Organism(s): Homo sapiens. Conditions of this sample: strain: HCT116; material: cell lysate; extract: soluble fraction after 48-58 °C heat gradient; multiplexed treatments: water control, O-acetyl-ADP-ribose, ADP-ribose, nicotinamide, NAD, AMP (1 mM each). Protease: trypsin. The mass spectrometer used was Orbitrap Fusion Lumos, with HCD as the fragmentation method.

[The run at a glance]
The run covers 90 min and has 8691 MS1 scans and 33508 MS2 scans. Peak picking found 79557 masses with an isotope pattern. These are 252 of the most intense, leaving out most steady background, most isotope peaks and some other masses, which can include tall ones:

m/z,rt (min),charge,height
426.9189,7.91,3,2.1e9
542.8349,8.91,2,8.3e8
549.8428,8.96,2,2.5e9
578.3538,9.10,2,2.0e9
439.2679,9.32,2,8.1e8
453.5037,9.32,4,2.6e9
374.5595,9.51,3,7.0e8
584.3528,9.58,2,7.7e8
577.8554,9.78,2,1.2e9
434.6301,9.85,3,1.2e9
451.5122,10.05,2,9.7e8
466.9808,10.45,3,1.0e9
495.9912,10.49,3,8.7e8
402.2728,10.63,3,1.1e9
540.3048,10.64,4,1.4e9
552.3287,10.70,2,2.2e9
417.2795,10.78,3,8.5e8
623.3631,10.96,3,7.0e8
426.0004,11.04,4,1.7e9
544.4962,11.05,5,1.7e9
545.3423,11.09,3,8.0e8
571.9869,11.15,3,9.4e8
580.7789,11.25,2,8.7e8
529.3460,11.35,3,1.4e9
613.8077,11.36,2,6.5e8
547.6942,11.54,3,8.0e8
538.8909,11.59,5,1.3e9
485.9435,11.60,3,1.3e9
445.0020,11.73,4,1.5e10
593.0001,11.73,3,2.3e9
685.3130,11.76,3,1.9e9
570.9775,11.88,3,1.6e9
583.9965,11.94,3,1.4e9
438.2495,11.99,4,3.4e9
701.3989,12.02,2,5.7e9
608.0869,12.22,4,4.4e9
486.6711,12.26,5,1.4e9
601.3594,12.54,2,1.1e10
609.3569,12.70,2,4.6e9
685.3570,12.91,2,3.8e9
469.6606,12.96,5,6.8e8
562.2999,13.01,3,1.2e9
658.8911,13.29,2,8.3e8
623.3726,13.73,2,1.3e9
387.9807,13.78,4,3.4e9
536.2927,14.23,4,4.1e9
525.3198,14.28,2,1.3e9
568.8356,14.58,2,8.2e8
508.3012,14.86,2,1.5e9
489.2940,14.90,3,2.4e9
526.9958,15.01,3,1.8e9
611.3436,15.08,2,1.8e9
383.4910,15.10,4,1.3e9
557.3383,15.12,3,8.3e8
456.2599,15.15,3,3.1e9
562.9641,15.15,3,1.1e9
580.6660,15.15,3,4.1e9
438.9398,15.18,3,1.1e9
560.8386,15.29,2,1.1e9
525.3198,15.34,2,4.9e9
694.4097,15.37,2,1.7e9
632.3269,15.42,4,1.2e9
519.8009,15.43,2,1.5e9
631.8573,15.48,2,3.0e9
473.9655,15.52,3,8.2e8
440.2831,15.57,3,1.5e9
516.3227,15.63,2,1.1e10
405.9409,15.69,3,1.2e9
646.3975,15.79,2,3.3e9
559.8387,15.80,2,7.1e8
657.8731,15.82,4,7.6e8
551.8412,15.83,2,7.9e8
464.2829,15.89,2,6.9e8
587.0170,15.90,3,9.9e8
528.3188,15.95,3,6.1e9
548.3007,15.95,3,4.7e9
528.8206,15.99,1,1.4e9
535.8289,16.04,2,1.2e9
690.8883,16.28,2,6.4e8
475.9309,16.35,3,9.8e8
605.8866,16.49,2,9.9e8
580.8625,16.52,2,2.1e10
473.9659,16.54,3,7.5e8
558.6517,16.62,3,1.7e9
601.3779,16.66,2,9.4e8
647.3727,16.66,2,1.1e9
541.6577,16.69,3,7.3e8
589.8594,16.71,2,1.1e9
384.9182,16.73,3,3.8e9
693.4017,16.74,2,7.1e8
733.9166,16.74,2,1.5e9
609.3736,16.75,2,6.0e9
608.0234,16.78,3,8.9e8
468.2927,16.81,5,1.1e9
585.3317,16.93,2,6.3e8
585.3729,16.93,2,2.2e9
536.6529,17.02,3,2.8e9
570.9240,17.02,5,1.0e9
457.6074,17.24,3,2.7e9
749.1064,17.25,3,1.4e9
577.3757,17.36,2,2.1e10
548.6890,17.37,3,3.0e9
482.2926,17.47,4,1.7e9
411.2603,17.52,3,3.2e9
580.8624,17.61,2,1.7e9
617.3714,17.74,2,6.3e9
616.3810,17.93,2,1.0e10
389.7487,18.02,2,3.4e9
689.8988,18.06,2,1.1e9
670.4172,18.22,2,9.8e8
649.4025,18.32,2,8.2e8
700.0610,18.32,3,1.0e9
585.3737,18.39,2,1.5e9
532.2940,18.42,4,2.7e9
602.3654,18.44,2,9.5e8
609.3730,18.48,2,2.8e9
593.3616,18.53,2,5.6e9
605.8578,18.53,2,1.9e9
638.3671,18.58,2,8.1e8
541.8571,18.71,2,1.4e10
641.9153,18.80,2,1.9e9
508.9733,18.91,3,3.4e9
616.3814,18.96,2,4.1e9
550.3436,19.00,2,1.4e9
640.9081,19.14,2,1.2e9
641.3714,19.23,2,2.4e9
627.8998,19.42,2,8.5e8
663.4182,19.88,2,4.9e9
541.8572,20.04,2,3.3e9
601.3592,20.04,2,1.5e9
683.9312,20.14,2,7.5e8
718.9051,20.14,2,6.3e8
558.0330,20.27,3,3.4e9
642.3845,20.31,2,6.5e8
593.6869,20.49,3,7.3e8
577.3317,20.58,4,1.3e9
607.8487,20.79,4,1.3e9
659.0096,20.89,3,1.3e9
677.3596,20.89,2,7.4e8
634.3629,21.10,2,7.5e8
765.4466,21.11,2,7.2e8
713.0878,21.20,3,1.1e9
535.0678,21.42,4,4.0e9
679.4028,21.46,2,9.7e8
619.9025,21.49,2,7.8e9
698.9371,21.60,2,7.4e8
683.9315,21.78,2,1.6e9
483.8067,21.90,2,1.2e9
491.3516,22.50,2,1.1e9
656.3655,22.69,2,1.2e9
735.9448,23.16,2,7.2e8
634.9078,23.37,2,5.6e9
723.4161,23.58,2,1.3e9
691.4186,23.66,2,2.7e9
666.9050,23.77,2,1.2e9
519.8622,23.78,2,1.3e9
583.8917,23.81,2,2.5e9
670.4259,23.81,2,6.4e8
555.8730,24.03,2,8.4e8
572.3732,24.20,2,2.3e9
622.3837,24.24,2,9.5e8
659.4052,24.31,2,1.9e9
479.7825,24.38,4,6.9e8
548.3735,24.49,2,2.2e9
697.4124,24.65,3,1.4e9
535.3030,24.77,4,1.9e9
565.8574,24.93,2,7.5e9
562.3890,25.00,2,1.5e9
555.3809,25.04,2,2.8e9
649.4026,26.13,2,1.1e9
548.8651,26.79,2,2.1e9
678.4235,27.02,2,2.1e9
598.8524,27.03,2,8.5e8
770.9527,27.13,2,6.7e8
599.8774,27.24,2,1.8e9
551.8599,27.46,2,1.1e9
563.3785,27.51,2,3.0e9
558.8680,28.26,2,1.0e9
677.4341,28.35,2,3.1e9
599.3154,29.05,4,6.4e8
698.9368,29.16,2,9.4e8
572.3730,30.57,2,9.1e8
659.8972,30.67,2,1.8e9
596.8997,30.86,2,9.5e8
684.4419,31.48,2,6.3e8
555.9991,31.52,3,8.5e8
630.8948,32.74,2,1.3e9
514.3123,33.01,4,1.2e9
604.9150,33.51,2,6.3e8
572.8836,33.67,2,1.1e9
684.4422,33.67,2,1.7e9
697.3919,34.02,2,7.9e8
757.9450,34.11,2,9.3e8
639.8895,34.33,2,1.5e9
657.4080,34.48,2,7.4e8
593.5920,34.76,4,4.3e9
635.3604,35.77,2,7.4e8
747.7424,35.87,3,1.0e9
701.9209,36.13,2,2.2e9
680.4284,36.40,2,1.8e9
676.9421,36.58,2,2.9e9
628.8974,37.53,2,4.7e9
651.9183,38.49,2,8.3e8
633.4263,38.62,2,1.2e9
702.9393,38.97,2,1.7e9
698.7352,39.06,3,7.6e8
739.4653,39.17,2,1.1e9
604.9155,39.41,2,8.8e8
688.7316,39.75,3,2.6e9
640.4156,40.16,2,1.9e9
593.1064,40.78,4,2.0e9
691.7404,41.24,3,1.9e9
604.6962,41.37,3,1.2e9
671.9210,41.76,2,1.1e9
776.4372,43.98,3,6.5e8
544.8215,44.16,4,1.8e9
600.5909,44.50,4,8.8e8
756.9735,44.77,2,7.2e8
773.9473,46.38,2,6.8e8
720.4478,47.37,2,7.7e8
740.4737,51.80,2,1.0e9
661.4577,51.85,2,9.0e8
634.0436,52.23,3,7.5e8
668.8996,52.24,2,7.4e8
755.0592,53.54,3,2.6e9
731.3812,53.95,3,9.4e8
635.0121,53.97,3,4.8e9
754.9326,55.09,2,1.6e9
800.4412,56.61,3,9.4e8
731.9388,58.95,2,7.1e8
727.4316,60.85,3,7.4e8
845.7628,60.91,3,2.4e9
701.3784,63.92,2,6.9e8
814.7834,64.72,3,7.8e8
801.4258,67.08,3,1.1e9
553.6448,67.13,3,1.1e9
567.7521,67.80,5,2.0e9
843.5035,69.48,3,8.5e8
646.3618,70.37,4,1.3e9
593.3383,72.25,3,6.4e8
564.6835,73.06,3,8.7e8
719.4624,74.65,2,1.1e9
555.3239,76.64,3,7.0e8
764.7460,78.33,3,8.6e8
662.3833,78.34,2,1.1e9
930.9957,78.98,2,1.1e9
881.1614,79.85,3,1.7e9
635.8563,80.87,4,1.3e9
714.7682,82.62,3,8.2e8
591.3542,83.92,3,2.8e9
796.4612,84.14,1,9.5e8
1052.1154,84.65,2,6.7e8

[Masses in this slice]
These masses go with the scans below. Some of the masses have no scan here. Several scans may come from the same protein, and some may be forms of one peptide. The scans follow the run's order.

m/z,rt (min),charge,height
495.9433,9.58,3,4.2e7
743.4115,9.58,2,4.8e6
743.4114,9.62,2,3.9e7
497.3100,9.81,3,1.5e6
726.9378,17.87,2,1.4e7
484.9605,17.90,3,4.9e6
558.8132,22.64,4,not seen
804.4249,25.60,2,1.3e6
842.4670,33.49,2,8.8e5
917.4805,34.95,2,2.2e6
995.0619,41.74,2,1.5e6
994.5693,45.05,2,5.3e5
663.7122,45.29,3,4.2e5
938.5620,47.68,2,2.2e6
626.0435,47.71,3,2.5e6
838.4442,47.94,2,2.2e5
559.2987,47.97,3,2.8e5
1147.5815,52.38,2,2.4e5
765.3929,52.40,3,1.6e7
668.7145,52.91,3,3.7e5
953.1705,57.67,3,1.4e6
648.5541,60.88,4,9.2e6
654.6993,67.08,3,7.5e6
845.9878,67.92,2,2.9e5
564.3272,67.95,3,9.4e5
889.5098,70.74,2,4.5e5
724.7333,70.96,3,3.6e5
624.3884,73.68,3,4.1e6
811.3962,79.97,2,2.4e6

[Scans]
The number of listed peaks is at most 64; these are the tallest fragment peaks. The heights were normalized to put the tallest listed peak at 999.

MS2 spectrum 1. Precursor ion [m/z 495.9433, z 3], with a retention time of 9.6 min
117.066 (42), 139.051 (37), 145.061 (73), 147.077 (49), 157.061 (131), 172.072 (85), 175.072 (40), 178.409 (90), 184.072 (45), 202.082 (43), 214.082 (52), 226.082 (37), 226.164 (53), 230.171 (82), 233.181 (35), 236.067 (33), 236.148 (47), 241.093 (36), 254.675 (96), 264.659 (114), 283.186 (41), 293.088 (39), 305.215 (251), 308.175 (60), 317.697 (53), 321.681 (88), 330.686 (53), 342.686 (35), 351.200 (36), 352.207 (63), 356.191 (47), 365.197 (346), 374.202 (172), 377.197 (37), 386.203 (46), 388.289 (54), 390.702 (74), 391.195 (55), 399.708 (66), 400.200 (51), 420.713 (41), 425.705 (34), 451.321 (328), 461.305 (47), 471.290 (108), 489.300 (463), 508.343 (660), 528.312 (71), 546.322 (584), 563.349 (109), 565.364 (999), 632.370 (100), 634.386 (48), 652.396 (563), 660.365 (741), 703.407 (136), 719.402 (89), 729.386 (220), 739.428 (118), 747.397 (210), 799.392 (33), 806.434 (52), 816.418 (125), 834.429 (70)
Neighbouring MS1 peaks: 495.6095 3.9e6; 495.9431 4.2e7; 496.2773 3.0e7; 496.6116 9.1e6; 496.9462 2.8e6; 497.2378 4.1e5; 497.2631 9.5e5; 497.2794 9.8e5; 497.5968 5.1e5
Ion assignments: {"117.07": "internal SG-CO", "145.06": "internal SG", "147.08": "internal SS-CO", "157.06": "internal SS-H2O", "172.07": "internal GN", "175.07": "internal SS", "184.07": "internal NS-H2O", "202.08": "internal NS", "226.16": "y1²⁺", "254.68": "y2²⁺", "283.19": "y3²⁺", "305.22": "whole tag", "317.70": "y4-H2O²⁺", "451.32": "y1", "461.31": "a2", "471.29": "b2-H2O", "489.30": "b2", "508.34": "y2", "528.31": "b3-H2O", "546.32": "b3", "565.36": "y3", "632.37": "a4", "634.39": "y4-H2O", "652.40": "y4", "660.37": "b4", "719.40": "a5", "729.39": "b5-H2O", "739.43": "y5", "747.40": "b5", "806.43": "a6", "816.42": "b6-H2O", "834.43": "b6"}
Putative IDs:
1. (+304.21)-PSGNSSSGGK(+304.21), 0.99

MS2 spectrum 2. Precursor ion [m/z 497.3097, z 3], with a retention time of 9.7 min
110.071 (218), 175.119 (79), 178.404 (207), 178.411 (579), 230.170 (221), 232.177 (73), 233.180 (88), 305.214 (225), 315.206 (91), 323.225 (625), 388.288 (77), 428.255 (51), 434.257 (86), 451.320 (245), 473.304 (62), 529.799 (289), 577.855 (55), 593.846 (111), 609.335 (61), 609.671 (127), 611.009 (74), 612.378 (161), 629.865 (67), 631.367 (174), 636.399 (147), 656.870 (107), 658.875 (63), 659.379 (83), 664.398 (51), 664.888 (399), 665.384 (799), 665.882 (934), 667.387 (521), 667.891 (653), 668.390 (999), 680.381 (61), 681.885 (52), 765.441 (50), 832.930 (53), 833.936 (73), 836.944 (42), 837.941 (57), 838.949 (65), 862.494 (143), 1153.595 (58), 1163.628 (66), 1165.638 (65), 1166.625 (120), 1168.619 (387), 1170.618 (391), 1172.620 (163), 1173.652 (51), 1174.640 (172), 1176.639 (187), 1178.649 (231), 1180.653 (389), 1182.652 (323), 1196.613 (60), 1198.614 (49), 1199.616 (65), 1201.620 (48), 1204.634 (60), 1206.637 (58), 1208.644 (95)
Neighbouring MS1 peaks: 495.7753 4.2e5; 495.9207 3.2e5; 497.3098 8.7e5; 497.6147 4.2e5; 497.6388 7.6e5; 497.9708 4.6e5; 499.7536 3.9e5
Ion assignments: no ion series assigned
Putative IDs: no confident match

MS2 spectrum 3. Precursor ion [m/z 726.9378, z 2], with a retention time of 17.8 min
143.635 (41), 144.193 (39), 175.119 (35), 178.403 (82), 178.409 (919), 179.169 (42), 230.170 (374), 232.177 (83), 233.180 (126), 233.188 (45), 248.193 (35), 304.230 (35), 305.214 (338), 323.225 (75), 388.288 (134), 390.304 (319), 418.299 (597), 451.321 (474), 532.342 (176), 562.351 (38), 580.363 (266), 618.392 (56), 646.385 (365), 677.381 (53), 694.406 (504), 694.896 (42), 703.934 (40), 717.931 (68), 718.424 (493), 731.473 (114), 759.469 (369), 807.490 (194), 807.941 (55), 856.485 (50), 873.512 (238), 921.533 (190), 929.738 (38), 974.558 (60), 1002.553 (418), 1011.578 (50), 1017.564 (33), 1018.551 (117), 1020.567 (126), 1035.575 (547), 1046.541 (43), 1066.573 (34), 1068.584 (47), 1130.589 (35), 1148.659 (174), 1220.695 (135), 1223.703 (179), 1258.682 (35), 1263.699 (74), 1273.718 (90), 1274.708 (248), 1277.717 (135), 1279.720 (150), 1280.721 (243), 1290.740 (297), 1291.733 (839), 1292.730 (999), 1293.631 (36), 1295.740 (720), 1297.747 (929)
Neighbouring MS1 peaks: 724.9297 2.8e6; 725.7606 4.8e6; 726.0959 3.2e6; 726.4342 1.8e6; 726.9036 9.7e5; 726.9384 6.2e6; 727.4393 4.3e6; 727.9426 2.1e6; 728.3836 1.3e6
Ion assignments: {"305.21": "whole tag", "390.30": "a1", "418.30": "b1", "451.32": "y1", "532.34": "b2", "562.35": "y2-H2O", "580.36": "y2", "618.39": "a3", "646.39": "b3", "717.93": "prec-H2O²⁺", "718.42": "prec-NH3²⁺", "807.49": "y4", "856.49": "b5-NH3", "873.51": "b5", "921.53": "y5", "974.56": "a6", "1002.55": "b6", "1017.56": "y6-H2O", "1018.55": "y6-NH3", "1035.58": "y6"}
Putative IDs:
1. (+304.21)-INNQVEK(+304.21), 0.95

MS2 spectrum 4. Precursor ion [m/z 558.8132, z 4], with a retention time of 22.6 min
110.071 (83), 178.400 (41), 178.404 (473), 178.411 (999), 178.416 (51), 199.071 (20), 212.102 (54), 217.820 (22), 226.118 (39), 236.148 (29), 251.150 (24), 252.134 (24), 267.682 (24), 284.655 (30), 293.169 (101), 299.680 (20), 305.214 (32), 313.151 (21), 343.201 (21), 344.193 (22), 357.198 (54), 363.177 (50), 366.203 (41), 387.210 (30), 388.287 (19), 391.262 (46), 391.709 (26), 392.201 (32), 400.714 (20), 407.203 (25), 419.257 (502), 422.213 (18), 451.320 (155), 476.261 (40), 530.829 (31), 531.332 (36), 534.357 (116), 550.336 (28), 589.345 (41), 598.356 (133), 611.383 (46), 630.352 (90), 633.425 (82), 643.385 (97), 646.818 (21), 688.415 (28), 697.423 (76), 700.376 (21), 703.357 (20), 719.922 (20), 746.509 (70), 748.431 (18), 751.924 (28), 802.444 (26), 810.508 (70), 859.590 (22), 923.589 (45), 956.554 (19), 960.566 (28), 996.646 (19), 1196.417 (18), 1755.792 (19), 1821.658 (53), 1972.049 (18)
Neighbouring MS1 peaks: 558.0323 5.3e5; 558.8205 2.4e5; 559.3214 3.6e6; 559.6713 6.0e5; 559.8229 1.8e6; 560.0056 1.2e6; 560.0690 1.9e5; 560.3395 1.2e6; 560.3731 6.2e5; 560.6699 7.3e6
Ion assignments: {"110.07": "imm. H", "267.68": "y2-CH4SO²⁺", "299.68": "y2²⁺", "305.21": "whole tag", "313.15": "internal PNT", "363.18": "internal PQH", "391.26": "a1", "419.26": "b1", "451.32": "y1", "476.26": "internal PQHL", "530.83": "y6²⁺", "531.33": "y6²⁺ M+1", "534.36": "y2-CH4SO", "589.35": "internal PQHLL", "598.36": "y2", "611.38": "y8-CH4SO²⁺", "630.35": "b3", "633.43": "y3-CH4SO", "643.39": "y8²⁺", "646.82": "b9-NH3²⁺", "688.42": "internal PQHLLV", "697.42": "y3", "703.36": "b10-NH3²⁺", "746.51": "y4-CH4SO", "810.51": "y4", "859.59": "y5-CH4SO", "923.59": "y5", "996.65": "y6-CH4SO"}
Putative IDs:
1. (+304.21)-NPNTSEPQHLLVM(+15.99)K(+304.21), 0.99

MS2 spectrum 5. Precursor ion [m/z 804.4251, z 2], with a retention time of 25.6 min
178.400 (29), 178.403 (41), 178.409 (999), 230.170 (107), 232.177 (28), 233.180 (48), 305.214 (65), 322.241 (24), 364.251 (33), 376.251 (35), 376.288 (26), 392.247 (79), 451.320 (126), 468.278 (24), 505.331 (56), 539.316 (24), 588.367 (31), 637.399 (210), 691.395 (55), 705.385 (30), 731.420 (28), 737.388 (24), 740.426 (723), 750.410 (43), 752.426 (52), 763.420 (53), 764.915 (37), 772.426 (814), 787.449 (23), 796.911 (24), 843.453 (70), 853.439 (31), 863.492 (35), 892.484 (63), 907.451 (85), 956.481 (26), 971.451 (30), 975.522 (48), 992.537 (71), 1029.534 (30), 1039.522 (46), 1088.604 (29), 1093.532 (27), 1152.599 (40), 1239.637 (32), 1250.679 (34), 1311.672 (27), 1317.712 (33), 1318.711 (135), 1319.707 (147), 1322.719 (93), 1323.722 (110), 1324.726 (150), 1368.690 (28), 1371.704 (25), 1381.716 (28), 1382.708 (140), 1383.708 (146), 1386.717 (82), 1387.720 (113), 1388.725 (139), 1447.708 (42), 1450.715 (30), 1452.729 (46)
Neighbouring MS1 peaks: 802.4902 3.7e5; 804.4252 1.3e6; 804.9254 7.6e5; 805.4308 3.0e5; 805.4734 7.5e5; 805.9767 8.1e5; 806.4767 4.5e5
Ion assignments: {"305.21": "whole tag", "364.25": "a1", "392.25": "b1", "451.32": "y1", "505.33": "b2", "588.37": "b3-CH4SO", "637.40": "y2", "752.43": "y3", "772.43": "prec-CH4SO²⁺", "892.48": "y5-CH4SO", "907.45": "b6-CH4SO", "956.48": "y5", "971.45": "b6", "1039.52": "y6-CH4SO", "1093.53": "b7-CH4SO", "1152.60": "y7-CH4SO"}
Putative IDs:
1. (+304.21)-SLM(+15.99)GM(+15.99)DWK(+304.21), 0.90

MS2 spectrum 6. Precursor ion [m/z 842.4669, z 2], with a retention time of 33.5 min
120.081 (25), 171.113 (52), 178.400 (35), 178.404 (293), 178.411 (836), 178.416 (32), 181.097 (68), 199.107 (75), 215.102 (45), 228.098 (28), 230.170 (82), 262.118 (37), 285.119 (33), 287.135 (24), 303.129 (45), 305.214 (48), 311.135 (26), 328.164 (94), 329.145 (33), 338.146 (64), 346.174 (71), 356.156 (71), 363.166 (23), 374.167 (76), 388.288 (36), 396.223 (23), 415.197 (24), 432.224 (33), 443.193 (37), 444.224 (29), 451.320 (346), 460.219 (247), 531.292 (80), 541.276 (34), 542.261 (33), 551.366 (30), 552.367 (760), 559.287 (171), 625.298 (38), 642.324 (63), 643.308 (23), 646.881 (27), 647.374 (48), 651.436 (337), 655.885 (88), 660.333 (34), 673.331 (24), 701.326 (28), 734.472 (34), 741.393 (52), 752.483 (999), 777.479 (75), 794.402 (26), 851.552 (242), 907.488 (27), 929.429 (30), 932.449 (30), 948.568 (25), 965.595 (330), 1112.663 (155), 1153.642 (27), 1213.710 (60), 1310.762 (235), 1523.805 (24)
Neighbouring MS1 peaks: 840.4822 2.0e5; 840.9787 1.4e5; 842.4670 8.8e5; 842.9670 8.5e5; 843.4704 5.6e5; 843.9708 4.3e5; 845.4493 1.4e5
Ion assignments: {"120.08": "imm. F", "171.11": "internal PT-CO", "181.10": "internal PT-H2O", "199.11": "internal PT", "228.10": "b3-H2O", "262.12": "internal FN", "285.12": "b4-H2O", "287.14": "internal TGGA", "303.13": "b4", "305.21": "whole tag", "346.17": "a5", "356.16": "b5-H2O", "363.17": "internal TFN", "374.17": "b5", "451.32": "y1", "460.22": "internal PTFN", "552.37": "y2", "559.29": "internal PTFNV", "646.88": "y9-H2O²⁺", "647.37": "y9-NH3²⁺", "651.44": "y3", "655.89": "y9²⁺", "660.33": "internal PTFNVT", "701.33": "b8-H2O", "734.47": "y4-H2O", "752.48": "y4", "851.55": "y5", "932.45": "b10", "948.57": "y6-NH3", "965.60": "y6", "1112.66": "y7", "1213.71": "y8", "1310.76": "y9"}
Putative IDs:
1. STGGAPTFNVTVTK(+304.21), 0.99

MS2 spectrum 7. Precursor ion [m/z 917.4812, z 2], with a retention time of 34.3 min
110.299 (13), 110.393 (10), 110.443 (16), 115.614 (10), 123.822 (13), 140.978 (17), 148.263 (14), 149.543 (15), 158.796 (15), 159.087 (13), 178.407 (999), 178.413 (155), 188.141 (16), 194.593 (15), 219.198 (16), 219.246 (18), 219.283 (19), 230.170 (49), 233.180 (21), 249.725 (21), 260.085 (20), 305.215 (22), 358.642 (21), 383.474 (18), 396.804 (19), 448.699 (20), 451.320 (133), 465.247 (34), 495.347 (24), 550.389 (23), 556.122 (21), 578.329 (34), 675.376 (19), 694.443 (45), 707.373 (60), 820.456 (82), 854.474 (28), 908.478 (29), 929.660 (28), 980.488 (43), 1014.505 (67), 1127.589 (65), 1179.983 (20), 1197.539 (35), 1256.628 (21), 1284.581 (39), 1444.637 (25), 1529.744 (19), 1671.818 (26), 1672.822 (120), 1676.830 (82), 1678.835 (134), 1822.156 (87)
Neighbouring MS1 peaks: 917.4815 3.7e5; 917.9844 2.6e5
Ion assignments: {"305.22": "whole tag", "451.32": "y1", "465.25": "b1", "550.39": "y2", "578.33": "b2", "694.44": "y4", "707.37": "b3", "820.46": "b4", "854.47": "y5", "908.48": "prec-H2O²⁺", "980.49": "b5", "1014.51": "y6", "1127.59": "y7", "1197.54": "b7", "1256.63": "y8", "1284.58": "b8"}
Putative IDs:
1. (+304.21)-C(+57.02)IELC(+57.02)C(+57.02)GSVK(+304.21), 0.99

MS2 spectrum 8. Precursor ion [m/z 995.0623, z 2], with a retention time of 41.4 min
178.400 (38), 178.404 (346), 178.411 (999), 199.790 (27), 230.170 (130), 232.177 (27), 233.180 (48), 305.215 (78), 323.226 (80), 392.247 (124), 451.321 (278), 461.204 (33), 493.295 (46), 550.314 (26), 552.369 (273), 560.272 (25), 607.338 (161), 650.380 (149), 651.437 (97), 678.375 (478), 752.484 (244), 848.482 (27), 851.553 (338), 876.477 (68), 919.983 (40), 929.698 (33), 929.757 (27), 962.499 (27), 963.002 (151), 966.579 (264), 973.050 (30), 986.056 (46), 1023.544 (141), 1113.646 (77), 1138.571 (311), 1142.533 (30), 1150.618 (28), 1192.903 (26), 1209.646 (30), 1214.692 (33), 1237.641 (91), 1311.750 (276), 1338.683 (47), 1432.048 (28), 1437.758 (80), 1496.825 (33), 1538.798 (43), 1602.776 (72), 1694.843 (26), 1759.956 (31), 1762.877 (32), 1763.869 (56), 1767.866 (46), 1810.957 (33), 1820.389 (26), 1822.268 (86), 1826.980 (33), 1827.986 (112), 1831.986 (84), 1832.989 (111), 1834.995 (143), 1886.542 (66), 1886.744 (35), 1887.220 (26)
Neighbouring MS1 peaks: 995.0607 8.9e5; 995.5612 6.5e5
Relative to scan 6, this peptide measures about 305.19 Da heavier. Recurring here: scan 6's y1, y2, y3, y4 and y5. Moved by the same mass: scan 6's b10 to 1237.64.
Ion assignments: {"305.22": "whole tag", "392.25": "b1", "451.32": "y1", "461.20": "internal PTFN(+0.98)", "493.30": "b2", "550.31": "b3", "552.37": "y2", "560.27": "internal PTFN(+0.98)V", "607.34": "b4", "650.38": "a5", "651.44": "y3", "678.38": "b5", "752.48": "y4", "848.48": "a7", "851.55": "y5", "876.48": "b7", "966.58": "y6", "986.06": "prec-H2O²⁺", "1023.54": "b8", "1113.65": "y7", "1138.57": "b9", "1209.65": "a10", "1214.69": "y8", "1237.64": "b10", "1311.75": "y9", "1338.68": "b11", "1437.76": "b12", "1496.83": "y12", "1538.80": "b13"}
Putative IDs:
1. (+304.21)-STGGAPTFN(+0.98)VTVTK(+304.21), 0.99

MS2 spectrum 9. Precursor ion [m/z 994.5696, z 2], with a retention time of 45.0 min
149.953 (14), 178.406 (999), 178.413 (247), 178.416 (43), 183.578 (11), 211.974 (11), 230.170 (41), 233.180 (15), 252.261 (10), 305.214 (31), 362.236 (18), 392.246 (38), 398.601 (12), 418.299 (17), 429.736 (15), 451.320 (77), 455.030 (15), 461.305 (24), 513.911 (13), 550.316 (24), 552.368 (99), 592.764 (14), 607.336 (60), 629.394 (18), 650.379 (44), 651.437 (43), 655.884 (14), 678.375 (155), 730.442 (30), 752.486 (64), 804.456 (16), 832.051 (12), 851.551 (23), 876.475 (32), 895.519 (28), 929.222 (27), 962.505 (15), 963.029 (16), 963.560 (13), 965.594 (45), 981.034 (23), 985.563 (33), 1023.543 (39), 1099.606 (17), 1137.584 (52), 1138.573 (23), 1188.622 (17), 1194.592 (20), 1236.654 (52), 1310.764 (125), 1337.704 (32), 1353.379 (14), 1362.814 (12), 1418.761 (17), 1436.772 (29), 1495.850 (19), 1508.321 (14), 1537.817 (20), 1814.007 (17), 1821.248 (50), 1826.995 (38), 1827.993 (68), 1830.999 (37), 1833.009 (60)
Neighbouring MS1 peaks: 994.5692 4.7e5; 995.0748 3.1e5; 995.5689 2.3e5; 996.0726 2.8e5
Relative to scan 6, this peptide measures about 304.21 Da heavier. Recurring here: scan 6's y1, y2, y3, y4, y5, y6, y9 and y9²⁺. Shifted by that mass: scan 6's b4 to 607.34, b5 to 678.38, b10 to 1236.65.
Ion assignments: {"305.21": "whole tag", "392.25": "b1", "451.32": "y1", "550.32": "b3", "552.37": "y2", "607.34": "b4", "650.38": "a5", "651.44": "y3", "655.88": "y9²⁺", "678.38": "b5", "752.49": "y4", "851.55": "y5", "876.48": "b7", "965.59": "y6", "985.56": "prec-H2O²⁺", "1023.54": "b8", "1137.58": "b9", "1236.65": "b10", "1310.76": "y9", "1337.70": "b11", "1418.76": "b12-H2O", "1436.77": "b12", "1495.85": "y12", "1537.82": "b13"}
Putative IDs:
1. (+304.21)-STGGAPTFNVTVTK(+304.21), 0.99

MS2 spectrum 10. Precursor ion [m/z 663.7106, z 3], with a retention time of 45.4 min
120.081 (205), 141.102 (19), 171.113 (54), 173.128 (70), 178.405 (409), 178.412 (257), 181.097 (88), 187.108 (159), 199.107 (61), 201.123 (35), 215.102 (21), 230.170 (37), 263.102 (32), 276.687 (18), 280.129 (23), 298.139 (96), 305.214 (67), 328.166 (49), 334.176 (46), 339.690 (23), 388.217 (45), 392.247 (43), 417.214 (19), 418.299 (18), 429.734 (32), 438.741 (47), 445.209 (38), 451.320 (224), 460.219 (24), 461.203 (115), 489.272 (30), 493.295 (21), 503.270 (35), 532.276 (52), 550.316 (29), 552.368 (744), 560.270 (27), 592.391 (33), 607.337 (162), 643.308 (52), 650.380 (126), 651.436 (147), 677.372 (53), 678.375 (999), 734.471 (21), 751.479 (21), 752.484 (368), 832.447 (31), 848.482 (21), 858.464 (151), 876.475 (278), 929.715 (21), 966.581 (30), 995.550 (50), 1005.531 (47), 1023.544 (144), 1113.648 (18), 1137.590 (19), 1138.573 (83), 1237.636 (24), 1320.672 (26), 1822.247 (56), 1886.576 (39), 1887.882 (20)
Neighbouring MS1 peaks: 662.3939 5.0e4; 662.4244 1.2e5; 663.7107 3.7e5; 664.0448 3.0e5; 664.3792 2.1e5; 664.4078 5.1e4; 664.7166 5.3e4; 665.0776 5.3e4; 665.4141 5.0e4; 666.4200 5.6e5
The same neutral mass as scan 8, in a different charge state, but 4 min later. Recurring here: that scan's b9, b10, y1, y2, y3, y4, y6 and y7.
Ion assignments: {"120.08": "imm. F", "171.11": "internal PT-CO", "173.13": "internal VT-CO", "181.10": "internal PT-H2O", "187.11": "internal N(+0.98)V-CO", "199.11": "internal PT", "201.12": "internal VT", "215.10": "internal N(+0.98)V", "263.10": "internal FN(+0.98)", "276.69": "y2²⁺", "305.21": "whole tag", "392.25": "b1", "417.21": "internal APTF", "451.32": "y1", "461.20": "internal PTFN(+0.98)", "493.30": "b2", "550.32": "b3", "552.37": "y2", "560.27": "internal PTFN(+0.98)V", "607.34": "b4", "650.38": "a5", "651.44": "y3", "678.38": "b5", "734.47": "y4-H2O", "752.48": "y4", "848.48": "a7", "858.46": "b7-H2O", "876.48": "b7", "966.58": "y6", "995.55": "a8", "1005.53": "b8-H2O", "1023.54": "b8", "1113.65": "y7", "1138.57": "b9", "1237.64": "b10", "1320.67": "b11-H2O"}
Putative IDs:
1. (+304.21)-STGGAPTFN(+0.98)VTVTK(+304.21), 0.95

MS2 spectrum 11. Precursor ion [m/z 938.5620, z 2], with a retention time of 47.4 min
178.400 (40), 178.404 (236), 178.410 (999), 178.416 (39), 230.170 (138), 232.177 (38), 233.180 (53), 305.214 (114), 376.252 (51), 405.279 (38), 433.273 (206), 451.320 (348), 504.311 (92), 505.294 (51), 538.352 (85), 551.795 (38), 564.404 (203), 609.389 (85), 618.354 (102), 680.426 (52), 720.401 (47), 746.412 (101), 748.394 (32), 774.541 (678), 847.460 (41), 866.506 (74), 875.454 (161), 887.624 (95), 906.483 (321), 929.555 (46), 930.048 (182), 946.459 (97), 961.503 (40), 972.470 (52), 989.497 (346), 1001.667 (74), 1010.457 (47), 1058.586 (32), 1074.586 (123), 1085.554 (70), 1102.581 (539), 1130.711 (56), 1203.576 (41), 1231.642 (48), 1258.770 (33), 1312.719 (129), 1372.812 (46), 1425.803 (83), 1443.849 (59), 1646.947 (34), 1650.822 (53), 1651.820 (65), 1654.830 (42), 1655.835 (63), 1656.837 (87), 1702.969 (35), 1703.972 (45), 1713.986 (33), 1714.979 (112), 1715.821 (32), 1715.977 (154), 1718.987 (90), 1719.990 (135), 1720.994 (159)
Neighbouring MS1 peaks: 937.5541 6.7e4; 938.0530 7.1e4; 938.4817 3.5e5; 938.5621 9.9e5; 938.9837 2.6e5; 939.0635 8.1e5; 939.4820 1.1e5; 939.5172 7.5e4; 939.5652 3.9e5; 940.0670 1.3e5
Ion assignments: {"305.21": "whole tag", "405.28": "a1", "433.27": "b1", "451.32": "y1", "504.31": "b2", "564.40": "y2", "618.35": "b3", "746.41": "b4", "774.54": "y4", "847.46": "a5", "875.45": "b5", "887.62": "y5", "929.56": "prec-H2O²⁺", "930.05": "prec-NH3²⁺", "961.50": "a6", "972.47": "b6-NH3", "989.50": "b6", "1001.67": "y6", "1074.59": "a7", "1085.55": "b7-NH3", "1102.58": "b7", "1130.71": "y7", "1258.77": "y8", "1312.72": "b9", "1372.81": "y9", "1425.80": "b10", "1443.85": "y10"}
Putative IDs:
1. (+304.21)-QANQENLPILK(+304.21), 0.99

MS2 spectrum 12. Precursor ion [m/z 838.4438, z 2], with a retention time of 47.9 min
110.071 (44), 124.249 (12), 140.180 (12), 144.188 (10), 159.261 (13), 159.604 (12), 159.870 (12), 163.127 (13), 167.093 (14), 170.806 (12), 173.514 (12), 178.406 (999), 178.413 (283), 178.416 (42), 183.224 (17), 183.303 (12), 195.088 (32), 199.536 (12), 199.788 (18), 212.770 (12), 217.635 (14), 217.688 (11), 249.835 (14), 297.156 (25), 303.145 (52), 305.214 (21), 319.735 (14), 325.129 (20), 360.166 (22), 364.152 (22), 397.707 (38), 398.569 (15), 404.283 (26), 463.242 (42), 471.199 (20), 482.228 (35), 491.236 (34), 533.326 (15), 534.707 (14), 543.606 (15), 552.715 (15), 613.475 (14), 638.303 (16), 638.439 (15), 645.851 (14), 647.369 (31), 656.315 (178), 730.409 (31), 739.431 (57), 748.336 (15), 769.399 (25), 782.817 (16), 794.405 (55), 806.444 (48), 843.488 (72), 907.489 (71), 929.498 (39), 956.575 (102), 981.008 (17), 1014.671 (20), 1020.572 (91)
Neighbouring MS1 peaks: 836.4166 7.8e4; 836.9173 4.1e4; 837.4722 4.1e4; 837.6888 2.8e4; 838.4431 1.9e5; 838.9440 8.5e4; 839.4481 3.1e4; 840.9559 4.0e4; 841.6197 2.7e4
Ion assignments: {"110.07": "imm. H", "297.16": "internal PAQ", "303.15": "y2", "305.21": "whole tag", "360.17": "y3", "404.28": "b1", "471.20": "y4-NH3", "491.24": "internal PAQGH", "533.33": "b2", "647.37": "b3", "656.32": "y6", "730.41": "b4-CH4SO", "769.40": "y7", "794.41": "b4", "806.44": "prec-CH4SO²⁺", "843.49": "b5-CH4SO", "907.49": "b5", "956.58": "b6-CH4SO", "1020.57": "b6"}
Putative IDs:
1. (+304.21)-VENM(+15.99)IIPAQGHF, 0.99

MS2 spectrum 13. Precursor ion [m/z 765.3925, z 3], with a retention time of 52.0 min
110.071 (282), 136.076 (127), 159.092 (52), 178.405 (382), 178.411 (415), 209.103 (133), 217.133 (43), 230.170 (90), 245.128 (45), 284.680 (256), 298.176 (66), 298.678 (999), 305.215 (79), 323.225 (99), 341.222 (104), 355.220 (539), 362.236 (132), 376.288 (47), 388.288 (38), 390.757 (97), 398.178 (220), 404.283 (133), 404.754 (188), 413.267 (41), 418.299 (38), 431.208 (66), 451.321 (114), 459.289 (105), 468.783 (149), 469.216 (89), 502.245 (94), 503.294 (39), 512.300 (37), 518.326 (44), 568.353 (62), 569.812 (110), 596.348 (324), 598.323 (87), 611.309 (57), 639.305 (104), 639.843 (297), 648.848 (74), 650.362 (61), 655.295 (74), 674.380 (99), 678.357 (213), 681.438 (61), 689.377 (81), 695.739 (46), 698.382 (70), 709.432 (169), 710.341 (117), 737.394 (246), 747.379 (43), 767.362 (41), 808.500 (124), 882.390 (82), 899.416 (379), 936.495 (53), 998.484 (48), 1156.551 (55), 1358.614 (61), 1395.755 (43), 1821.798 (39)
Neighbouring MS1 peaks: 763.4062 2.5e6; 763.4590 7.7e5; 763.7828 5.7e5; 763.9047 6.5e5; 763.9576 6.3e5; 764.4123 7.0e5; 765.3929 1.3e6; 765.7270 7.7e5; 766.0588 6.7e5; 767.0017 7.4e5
Ion assignments: {"110.07": "imm. H", "159.09": "imm. W", "209.10": "internal AH", "217.13": "internal PF-CO", "245.13": "internal PF", "298.18": "internal TVP", "298.68": "b3²⁺", "305.22": "whole tag", "355.22": "b4²⁺", "362.24": "b1", "398.18": "y4", "404.75": "b5²⁺", "431.21": "internal PFW", "459.29": "b2", "468.78": "b6²⁺", "469.22": "y5", "502.25": "internal PFWA", "503.29": "b7-H2O²⁺", "512.30": "b7²⁺", "568.35": "a3", "569.81": "b8²⁺", "596.35": "b3", "598.32": "b9²⁺", "639.31": "internal PFWAH", "639.84": "b10-H2O²⁺", "648.85": "b10²⁺", "655.30": "y6", "681.44": "a4", "689.38": "b11-H2O²⁺", "698.38": "b11²⁺", "709.43": "b4", "710.34": "internal PFWAHA", "808.50": "b5", "882.39": "y8-NH3", "899.42": "y8", "998.48": "y9", "1156.55": "y11", "1358.61": "y13", "1395.76": "b11"}
Putative IDs:
1. (+304.21)-GPHLVQSDGTVPFWAHAGN, 0.99

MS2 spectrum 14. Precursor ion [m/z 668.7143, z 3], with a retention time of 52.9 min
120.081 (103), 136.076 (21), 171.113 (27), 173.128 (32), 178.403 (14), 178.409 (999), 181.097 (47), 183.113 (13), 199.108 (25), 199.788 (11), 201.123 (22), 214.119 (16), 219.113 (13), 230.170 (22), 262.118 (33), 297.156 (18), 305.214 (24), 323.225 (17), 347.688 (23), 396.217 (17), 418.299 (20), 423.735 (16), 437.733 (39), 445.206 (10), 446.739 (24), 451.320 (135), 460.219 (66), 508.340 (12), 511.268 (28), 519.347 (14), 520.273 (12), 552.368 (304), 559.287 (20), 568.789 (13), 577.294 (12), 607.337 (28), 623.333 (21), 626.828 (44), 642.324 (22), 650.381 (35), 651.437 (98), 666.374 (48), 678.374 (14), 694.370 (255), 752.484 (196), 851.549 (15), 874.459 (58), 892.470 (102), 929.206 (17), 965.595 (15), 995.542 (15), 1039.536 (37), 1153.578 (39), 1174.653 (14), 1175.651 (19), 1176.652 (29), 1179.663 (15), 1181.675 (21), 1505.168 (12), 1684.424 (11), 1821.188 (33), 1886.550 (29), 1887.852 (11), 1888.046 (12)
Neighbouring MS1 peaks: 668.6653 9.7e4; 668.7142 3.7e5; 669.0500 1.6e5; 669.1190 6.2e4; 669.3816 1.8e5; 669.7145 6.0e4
Ion assignments: no ion series assigned
Putative IDs: unidentified

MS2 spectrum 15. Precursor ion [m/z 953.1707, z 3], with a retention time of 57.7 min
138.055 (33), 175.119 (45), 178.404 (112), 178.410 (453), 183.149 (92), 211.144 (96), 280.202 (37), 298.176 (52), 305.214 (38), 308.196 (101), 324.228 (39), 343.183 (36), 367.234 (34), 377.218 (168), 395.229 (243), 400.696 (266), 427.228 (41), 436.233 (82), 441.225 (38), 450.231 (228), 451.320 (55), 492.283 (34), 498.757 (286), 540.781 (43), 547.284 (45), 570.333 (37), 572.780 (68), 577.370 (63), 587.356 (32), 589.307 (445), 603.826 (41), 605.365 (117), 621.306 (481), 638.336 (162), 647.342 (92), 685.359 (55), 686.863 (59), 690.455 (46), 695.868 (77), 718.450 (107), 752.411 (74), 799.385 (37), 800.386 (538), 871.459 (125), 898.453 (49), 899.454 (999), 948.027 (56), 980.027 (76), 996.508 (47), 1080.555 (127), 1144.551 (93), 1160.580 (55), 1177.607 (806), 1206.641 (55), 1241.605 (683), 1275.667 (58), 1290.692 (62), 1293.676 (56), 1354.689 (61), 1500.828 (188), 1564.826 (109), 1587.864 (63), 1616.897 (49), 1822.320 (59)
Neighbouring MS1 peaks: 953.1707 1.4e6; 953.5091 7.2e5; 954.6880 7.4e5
Ion assignments: {"175.12": "y1", "183.15": "internal PL-CO", "211.14": "internal PL", "298.18": "internal PLS", "305.21": "whole tag", "308.20": "internal PPL", "324.23": "internal PLL", "343.18": "b4²⁺", "395.23": "internal PPLS", "400.70": "b5²⁺", "441.23": "b6-H2O²⁺", "450.23": "b6²⁺", "492.28": "internal PPLSP", "498.76": "b7²⁺", "540.78": "y9-CH4SO²⁺", "547.28": "b8²⁺", "570.33": "b3", "572.78": "y9²⁺", "589.31": "y10-CH4SO²⁺", "603.83": "b9²⁺", "605.37": "internal PPLSPL", "621.31": "y10²⁺", "638.34": "b10-H2O²⁺", "647.34": "b10²⁺", "685.36": "b4", "686.86": "b11-H2O²⁺", "695.87": "b11²⁺", "752.41": "b12²⁺", "800.39": "b5", "871.46": "a6", "899.45": "b6", "948.03": "y17-CH4SO²⁺", "980.03": "y17²⁺", "996.51": "b7", "1080.56": "y9-CH4SO", "1144.55": "y9", "1177.61": "y10-CH4SO", "1206.64": "b9", "1241.61": "y10", "1275.67": "b10-H2O", "1290.69": "y11-CH4SO", "1293.68": "b10", "1354.69": "y11", "1500.83": "y13-CH4SO", "1564.83": "y13", "1587.86": "y14-CH4SO", "1616.90": "b13"}
Putative IDs:
1. (+304.21)-AGHDDVPPLSPLLPPM(+15.99)QNNQIQR, 0.99

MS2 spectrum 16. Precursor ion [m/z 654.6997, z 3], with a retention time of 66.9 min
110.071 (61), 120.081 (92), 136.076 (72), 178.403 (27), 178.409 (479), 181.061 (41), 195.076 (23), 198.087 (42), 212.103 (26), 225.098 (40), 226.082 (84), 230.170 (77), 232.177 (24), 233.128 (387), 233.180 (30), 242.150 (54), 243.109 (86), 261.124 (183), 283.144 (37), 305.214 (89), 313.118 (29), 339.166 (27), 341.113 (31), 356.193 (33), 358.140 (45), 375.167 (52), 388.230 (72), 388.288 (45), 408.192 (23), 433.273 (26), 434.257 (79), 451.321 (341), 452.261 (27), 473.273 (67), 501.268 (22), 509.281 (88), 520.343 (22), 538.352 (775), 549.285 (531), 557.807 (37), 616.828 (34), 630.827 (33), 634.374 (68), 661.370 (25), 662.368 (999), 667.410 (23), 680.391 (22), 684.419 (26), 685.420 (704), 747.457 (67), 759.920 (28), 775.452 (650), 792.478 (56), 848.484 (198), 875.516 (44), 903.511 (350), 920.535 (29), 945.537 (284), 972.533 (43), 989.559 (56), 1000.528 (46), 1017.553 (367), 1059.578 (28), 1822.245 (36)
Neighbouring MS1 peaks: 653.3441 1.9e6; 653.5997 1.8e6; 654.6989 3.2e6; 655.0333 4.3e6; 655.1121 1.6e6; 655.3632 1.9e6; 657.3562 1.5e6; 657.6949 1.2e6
Ion assignments: {"120.08": "imm. F", "136.08": "imm. Y", "212.10": "internal NP", "233.13": "internal PY-CO", "242.15": "internal LQ", "243.11": "internal QN", "261.12": "internal PY", "305.21": "whole tag", "356.19": "internal LQN", "375.17": "internal NPY", "408.19": "internal PYF", "434.26": "b1", "451.32": "y1", "473.27": "y5²⁺", "520.34": "y2-H2O", "538.35": "y2", "549.29": "b2", "634.37": "a3", "662.37": "b3", "667.41": "y3-H2O", "685.42": "y3", "747.46": "a4", "775.45": "b4", "848.48": "y4", "875.52": "a5", "903.51": "b5", "945.54": "y5", "989.56": "a6", "1000.53": "b6-NH3", "1017.55": "b6", "1059.58": "y6"}
Putative IDs:
1. (+304.21)-EDLLQNPYFSK(+304.21), 0.99

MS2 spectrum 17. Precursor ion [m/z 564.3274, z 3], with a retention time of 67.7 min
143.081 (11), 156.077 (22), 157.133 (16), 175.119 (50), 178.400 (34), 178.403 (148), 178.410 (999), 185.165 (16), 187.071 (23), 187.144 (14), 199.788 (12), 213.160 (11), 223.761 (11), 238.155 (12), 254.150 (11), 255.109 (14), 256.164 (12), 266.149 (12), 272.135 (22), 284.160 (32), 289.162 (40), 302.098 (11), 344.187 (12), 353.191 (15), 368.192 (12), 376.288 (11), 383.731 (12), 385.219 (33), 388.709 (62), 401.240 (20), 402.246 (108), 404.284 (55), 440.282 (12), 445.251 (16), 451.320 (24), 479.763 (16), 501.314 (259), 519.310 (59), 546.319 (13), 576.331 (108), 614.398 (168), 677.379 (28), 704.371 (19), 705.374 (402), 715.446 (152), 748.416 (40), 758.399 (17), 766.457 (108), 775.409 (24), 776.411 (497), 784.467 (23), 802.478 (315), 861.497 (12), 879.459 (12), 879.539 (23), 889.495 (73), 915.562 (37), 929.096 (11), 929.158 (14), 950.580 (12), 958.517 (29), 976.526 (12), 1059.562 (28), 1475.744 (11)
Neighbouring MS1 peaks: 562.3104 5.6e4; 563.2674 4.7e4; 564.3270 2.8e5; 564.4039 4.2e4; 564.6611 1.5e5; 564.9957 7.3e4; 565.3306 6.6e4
Ion assignments: {"175.12": "y1", "185.17": "internal LV-CO", "187.07": "internal GE", "213.16": "internal LV", "272.14": "y2-NH3", "289.16": "y2", "302.10": "internal DGE", "376.29": "a1", "385.22": "y3-NH3", "401.24": "internal STLV", "402.25": "y3", "404.28": "b1", "501.31": "y4", "519.31": "b2", "576.33": "b3", "614.40": "y5", "677.38": "a4", "705.37": "b4", "715.45": "y6", "748.42": "a5", "758.40": "b5-H2O", "776.41": "b5", "784.47": "y7-H2O", "802.48": "y7", "861.50": "a6", "889.50": "b6", "915.56": "y8", "958.52": "b7-H2O", "976.53": "b7", "1059.56": "b8-H2O"}
Putative IDs:
1. (+304.21)-VDGEALSTLVLNR, 0.99

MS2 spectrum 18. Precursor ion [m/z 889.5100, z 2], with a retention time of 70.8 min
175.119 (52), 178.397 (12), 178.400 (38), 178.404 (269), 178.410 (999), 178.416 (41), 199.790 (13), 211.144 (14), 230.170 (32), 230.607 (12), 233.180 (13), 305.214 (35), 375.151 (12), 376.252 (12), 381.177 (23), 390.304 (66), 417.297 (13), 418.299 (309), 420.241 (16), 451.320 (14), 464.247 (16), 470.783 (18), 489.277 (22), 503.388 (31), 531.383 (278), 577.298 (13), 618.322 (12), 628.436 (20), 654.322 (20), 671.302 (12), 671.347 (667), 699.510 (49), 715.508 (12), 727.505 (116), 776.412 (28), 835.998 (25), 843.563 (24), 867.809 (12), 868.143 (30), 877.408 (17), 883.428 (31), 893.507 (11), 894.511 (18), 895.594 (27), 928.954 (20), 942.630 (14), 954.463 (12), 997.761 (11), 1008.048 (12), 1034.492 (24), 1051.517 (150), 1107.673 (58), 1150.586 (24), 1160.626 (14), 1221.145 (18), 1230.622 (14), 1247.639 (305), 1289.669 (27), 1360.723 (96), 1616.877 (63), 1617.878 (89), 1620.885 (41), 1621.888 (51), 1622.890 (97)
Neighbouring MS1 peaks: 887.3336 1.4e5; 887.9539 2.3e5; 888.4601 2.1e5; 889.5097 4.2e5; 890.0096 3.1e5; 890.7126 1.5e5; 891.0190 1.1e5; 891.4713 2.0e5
Ion assignments: {"175.12": "y1", "211.14": "internal LP", "305.21": "whole tag", "381.18": "internal PAPD", "390.30": "a1", "418.30": "b1", "503.39": "a2", "531.38": "b2", "577.30": "internal PVPAPD", "628.44": "b3", "654.32": "y6-NH3", "671.35": "y6", "699.51": "a4", "727.51": "b4", "883.43": "y8", "895.59": "b6", "954.46": "y9", "1034.49": "y10-NH3", "1051.52": "y10", "1107.67": "b8", "1150.59": "y11", "1230.62": "y12-NH3", "1247.64": "y12", "1360.72": "y13"}
Putative IDs:
1. (+304.21)-LLPVPAPDPVGQDR, 0.99

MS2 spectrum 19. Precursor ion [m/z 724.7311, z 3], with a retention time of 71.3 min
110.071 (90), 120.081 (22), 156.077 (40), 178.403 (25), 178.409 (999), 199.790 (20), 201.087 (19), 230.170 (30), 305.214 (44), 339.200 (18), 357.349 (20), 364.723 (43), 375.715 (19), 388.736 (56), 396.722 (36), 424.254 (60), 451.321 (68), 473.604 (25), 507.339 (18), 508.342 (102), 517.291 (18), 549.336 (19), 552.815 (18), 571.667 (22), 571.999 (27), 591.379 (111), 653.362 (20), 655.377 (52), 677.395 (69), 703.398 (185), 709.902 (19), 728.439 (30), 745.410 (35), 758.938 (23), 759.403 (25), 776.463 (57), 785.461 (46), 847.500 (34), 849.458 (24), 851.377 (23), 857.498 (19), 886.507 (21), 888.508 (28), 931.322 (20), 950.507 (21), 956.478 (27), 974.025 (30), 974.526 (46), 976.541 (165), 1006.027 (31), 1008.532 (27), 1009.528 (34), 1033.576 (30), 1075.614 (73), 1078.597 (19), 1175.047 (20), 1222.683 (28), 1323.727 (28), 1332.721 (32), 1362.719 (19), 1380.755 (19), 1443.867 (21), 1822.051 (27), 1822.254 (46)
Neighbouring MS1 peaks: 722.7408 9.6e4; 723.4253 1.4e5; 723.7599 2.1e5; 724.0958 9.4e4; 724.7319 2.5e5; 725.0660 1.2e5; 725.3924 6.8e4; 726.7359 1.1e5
Ion assignments: {"110.07": "imm. H", "120.08": "imm. F", "305.21": "whole tag", "364.72": "y4-CH4SO²⁺", "396.72": "y4²⁺", "451.32": "y1", "508.34": "y2", "549.34": "b2", "591.38": "y3-CH4SO", "655.38": "y3", "677.40": "b3", "703.40": "prec-CH4SO³⁺", "728.44": "y4-CH4SO", "759.40": "b11²⁺", "776.46": "b4", "785.46": "y5-CH4SO", "847.50": "b5", "849.46": "y5", "886.51": "y6-CH4SO", "950.51": "y6", "976.54": "b6", "1033.58": "y7-CH4SO", "1075.61": "b7", "1222.68": "b8", "1323.73": "b9", "1332.72": "y10-CH4SO", "1380.76": "b10"}
Putative IDs:
1. (+304.21)-PFQVAEVFTGHM(+15.99)GK(+304.21), 0.99

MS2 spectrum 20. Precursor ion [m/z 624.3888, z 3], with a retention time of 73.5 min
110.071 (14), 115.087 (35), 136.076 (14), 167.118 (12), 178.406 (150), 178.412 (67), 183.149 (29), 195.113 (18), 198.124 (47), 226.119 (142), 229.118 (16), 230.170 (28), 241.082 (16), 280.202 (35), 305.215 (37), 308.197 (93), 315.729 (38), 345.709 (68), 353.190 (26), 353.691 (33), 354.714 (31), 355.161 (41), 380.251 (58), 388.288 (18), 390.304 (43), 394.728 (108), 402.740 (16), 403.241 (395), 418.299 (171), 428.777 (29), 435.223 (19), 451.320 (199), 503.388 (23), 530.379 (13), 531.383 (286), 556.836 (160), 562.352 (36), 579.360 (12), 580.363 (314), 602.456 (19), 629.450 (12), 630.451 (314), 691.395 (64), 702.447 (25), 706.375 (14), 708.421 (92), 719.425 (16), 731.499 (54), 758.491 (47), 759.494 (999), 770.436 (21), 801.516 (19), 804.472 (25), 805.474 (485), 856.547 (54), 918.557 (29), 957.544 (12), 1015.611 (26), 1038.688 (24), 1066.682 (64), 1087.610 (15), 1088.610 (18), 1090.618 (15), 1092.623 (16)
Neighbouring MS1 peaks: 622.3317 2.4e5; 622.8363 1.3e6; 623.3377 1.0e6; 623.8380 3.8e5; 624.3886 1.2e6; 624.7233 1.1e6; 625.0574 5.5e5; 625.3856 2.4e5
Ion assignments: {"167.12": "internal PP-CO", "195.11": "internal PP", "198.12": "internal PQ-CO", "226.12": "internal PQ", "229.12": "internal VE", "305.22": "whole tag", "308.20": "internal PPL", "345.71": "y3-H2O²⁺", "354.71": "y3²⁺", "355.16": "internal PQE", "390.30": "a1", "394.73": "y4-NH3²⁺", "403.24": "y4²⁺", "418.30": "b1", "451.32": "y1", "503.39": "a2", "531.38": "b2", "556.84": "y7²⁺", "562.35": "y2-H2O", "580.36": "y2", "602.46": "a3", "630.45": "b3", "691.40": "y3-NH3", "708.42": "y3", "731.50": "a4", "759.49": "b4", "805.47": "y4", "856.55": "b5", "918.56": "y5", "1015.61": "y6", "1038.69": "a7", "1066.68": "b7"}
Putative IDs:
1. (+304.21)-LIVEPPLPQEK(+304.21), 0.99

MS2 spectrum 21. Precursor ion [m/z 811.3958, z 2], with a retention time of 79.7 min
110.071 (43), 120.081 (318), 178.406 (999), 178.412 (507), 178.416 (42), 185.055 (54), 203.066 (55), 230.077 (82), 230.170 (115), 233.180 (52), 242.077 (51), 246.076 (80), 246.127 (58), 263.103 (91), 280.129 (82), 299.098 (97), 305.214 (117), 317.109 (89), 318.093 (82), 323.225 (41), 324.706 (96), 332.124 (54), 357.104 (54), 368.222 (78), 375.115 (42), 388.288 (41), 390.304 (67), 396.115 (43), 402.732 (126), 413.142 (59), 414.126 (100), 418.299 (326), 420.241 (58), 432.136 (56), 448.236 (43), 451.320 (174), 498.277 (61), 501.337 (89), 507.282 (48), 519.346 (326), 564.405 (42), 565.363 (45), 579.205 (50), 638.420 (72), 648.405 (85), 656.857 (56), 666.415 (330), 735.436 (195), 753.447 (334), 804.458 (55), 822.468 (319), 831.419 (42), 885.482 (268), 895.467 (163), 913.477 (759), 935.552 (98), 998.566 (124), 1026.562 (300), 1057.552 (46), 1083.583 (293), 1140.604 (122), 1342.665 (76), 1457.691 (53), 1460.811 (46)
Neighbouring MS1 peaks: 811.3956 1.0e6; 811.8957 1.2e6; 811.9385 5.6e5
Ion assignments: {"120.08": "imm. F", "185.06": "internal SD-H2O", "203.07": "internal SD", "230.08": "internal DN", "263.10": "y2-NH3", "280.13": "y2", "299.10": "internal SDN-H2O", "305.21": "whole tag", "317.11": "internal SDN", "390.30": "a1", "418.30": "b1", "501.34": "b2-H2O", "519.35": "b2", "579.21": "y6-NH3", "638.42": "a3", "648.41": "b3-H2O", "666.42": "b3", "735.44": "b4-H2O", "753.45": "b4", "885.48": "a5", "895.47": "b5-H2O", "913.48": "b5", "998.57": "a6", "1026.56": "b6", "1083.58": "b7", "1140.60": "b8", "1342.67": "b10"}
Putative IDs:
1. (+304.21)-LTFSC(+57.02)LGGSDNF, 0.99

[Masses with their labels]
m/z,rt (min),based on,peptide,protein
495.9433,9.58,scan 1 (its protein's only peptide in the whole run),(+304.21)-PSGNSSSGGK(+304.21),PIN1 (or a close relative) (rests on one peptide)
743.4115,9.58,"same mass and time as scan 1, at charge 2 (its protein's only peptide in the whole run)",(+304.21)-PSGNSSSGGK(+304.21),PIN1 (or a close relative) (rests on one peptide)
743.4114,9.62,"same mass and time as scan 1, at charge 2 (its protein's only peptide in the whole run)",(+304.21)-PSGNSSSGGK(+304.21),PIN1 (or a close relative) (rests on one peptide)
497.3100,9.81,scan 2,not assigned,-
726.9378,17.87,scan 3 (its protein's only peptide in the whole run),(+304.21)-INNQVEK(+304.21),SLF1 (or a close relative) (rests on one peptide)
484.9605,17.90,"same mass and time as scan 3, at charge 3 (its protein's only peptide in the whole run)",(+304.21)-INNQVEK(+304.21),SLF1 (or a close relative) (rests on one peptide)
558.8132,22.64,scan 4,(+304.21)-NPNTSEPQHLLVM(+15.99)K(+304.21),ATP1A1
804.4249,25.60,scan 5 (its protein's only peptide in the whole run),(+304.21)-SLM(+15.99)GM(+15.99)DWK(+304.21),CPVL (rests on one peptide)
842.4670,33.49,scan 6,STGGAPTFNVTVTK(+304.21),PFN1
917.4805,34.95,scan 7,(+304.21)-C(+57.02)IELC(+57.02)C(+57.02)GSVK(+304.21),ATP1A1
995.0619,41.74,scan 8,(+304.21)-STGGAPTFN(+0.98)VTVTK(+304.21),PFN1
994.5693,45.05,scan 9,(+304.21)-STGGAPTFNVTVTK(+304.21),PFN1
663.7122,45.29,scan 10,(+304.21)-STGGAPTFN(+0.98)VTVTK(+304.21),PFN1
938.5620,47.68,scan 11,(+304.21)-QANQENLPILK(+304.21),ATP1A1
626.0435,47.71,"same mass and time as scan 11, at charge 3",(+304.21)-QANQENLPILK(+304.21),ATP1A1
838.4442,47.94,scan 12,(+304.21)-VENM(+15.99)IIPAQGHF,LMAN1
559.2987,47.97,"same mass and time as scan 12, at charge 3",(+304.21)-VENM(+15.99)IIPAQGHF,LMAN1
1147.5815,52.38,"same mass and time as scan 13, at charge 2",(+304.21)-GPHLVQSDGTVPFWAHAGN,LMAN1
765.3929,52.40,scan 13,(+304.21)-GPHLVQSDGTVPFWAHAGN,LMAN1
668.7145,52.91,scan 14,not assigned,-
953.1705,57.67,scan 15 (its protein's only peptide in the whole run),(+304.21)-AGHDDVPPLSPLLPPM(+15.99)QNNQIQR,SOCS6 (rests on one peptide)
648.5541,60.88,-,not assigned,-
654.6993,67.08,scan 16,(+304.21)-EDLLQNPYFSK(+304.21),HAUS4
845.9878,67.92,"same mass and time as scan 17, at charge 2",(+304.21)-VDGEALSTLVLNR,HSPD1
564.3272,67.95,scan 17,(+304.21)-VDGEALSTLVLNR,HSPD1
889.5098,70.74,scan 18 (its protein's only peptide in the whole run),(+304.21)-LLPVPAPDPVGQDR,TBC1D12 (rests on one peptide)
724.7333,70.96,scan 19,(+304.21)-PFQVAEVFTGHM(+15.99)GK(+304.21),ATP5F1B
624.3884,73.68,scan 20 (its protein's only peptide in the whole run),(+304.21)-LIVEPPLPQEK(+304.21),GSE1 (rests on one peptide)
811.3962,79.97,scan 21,(+304.21)-LTFSC(+57.02)LGGSDNF,PTGES3

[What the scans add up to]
- Scans 4, 7 and 11: 3 peptides of Sodium/potassium-transporting ATPase subunit alpha-1 (ATP1A1, P05023). These scans cover residues 434-444, 459-468 and 495-508 of its 1023 residues.
- Scans 12 and 13: 2 peptides of Protein ERGIC-53 (LMAN1, P49257). These scans cover residues 54-72 and 233-244 of its 510 residues.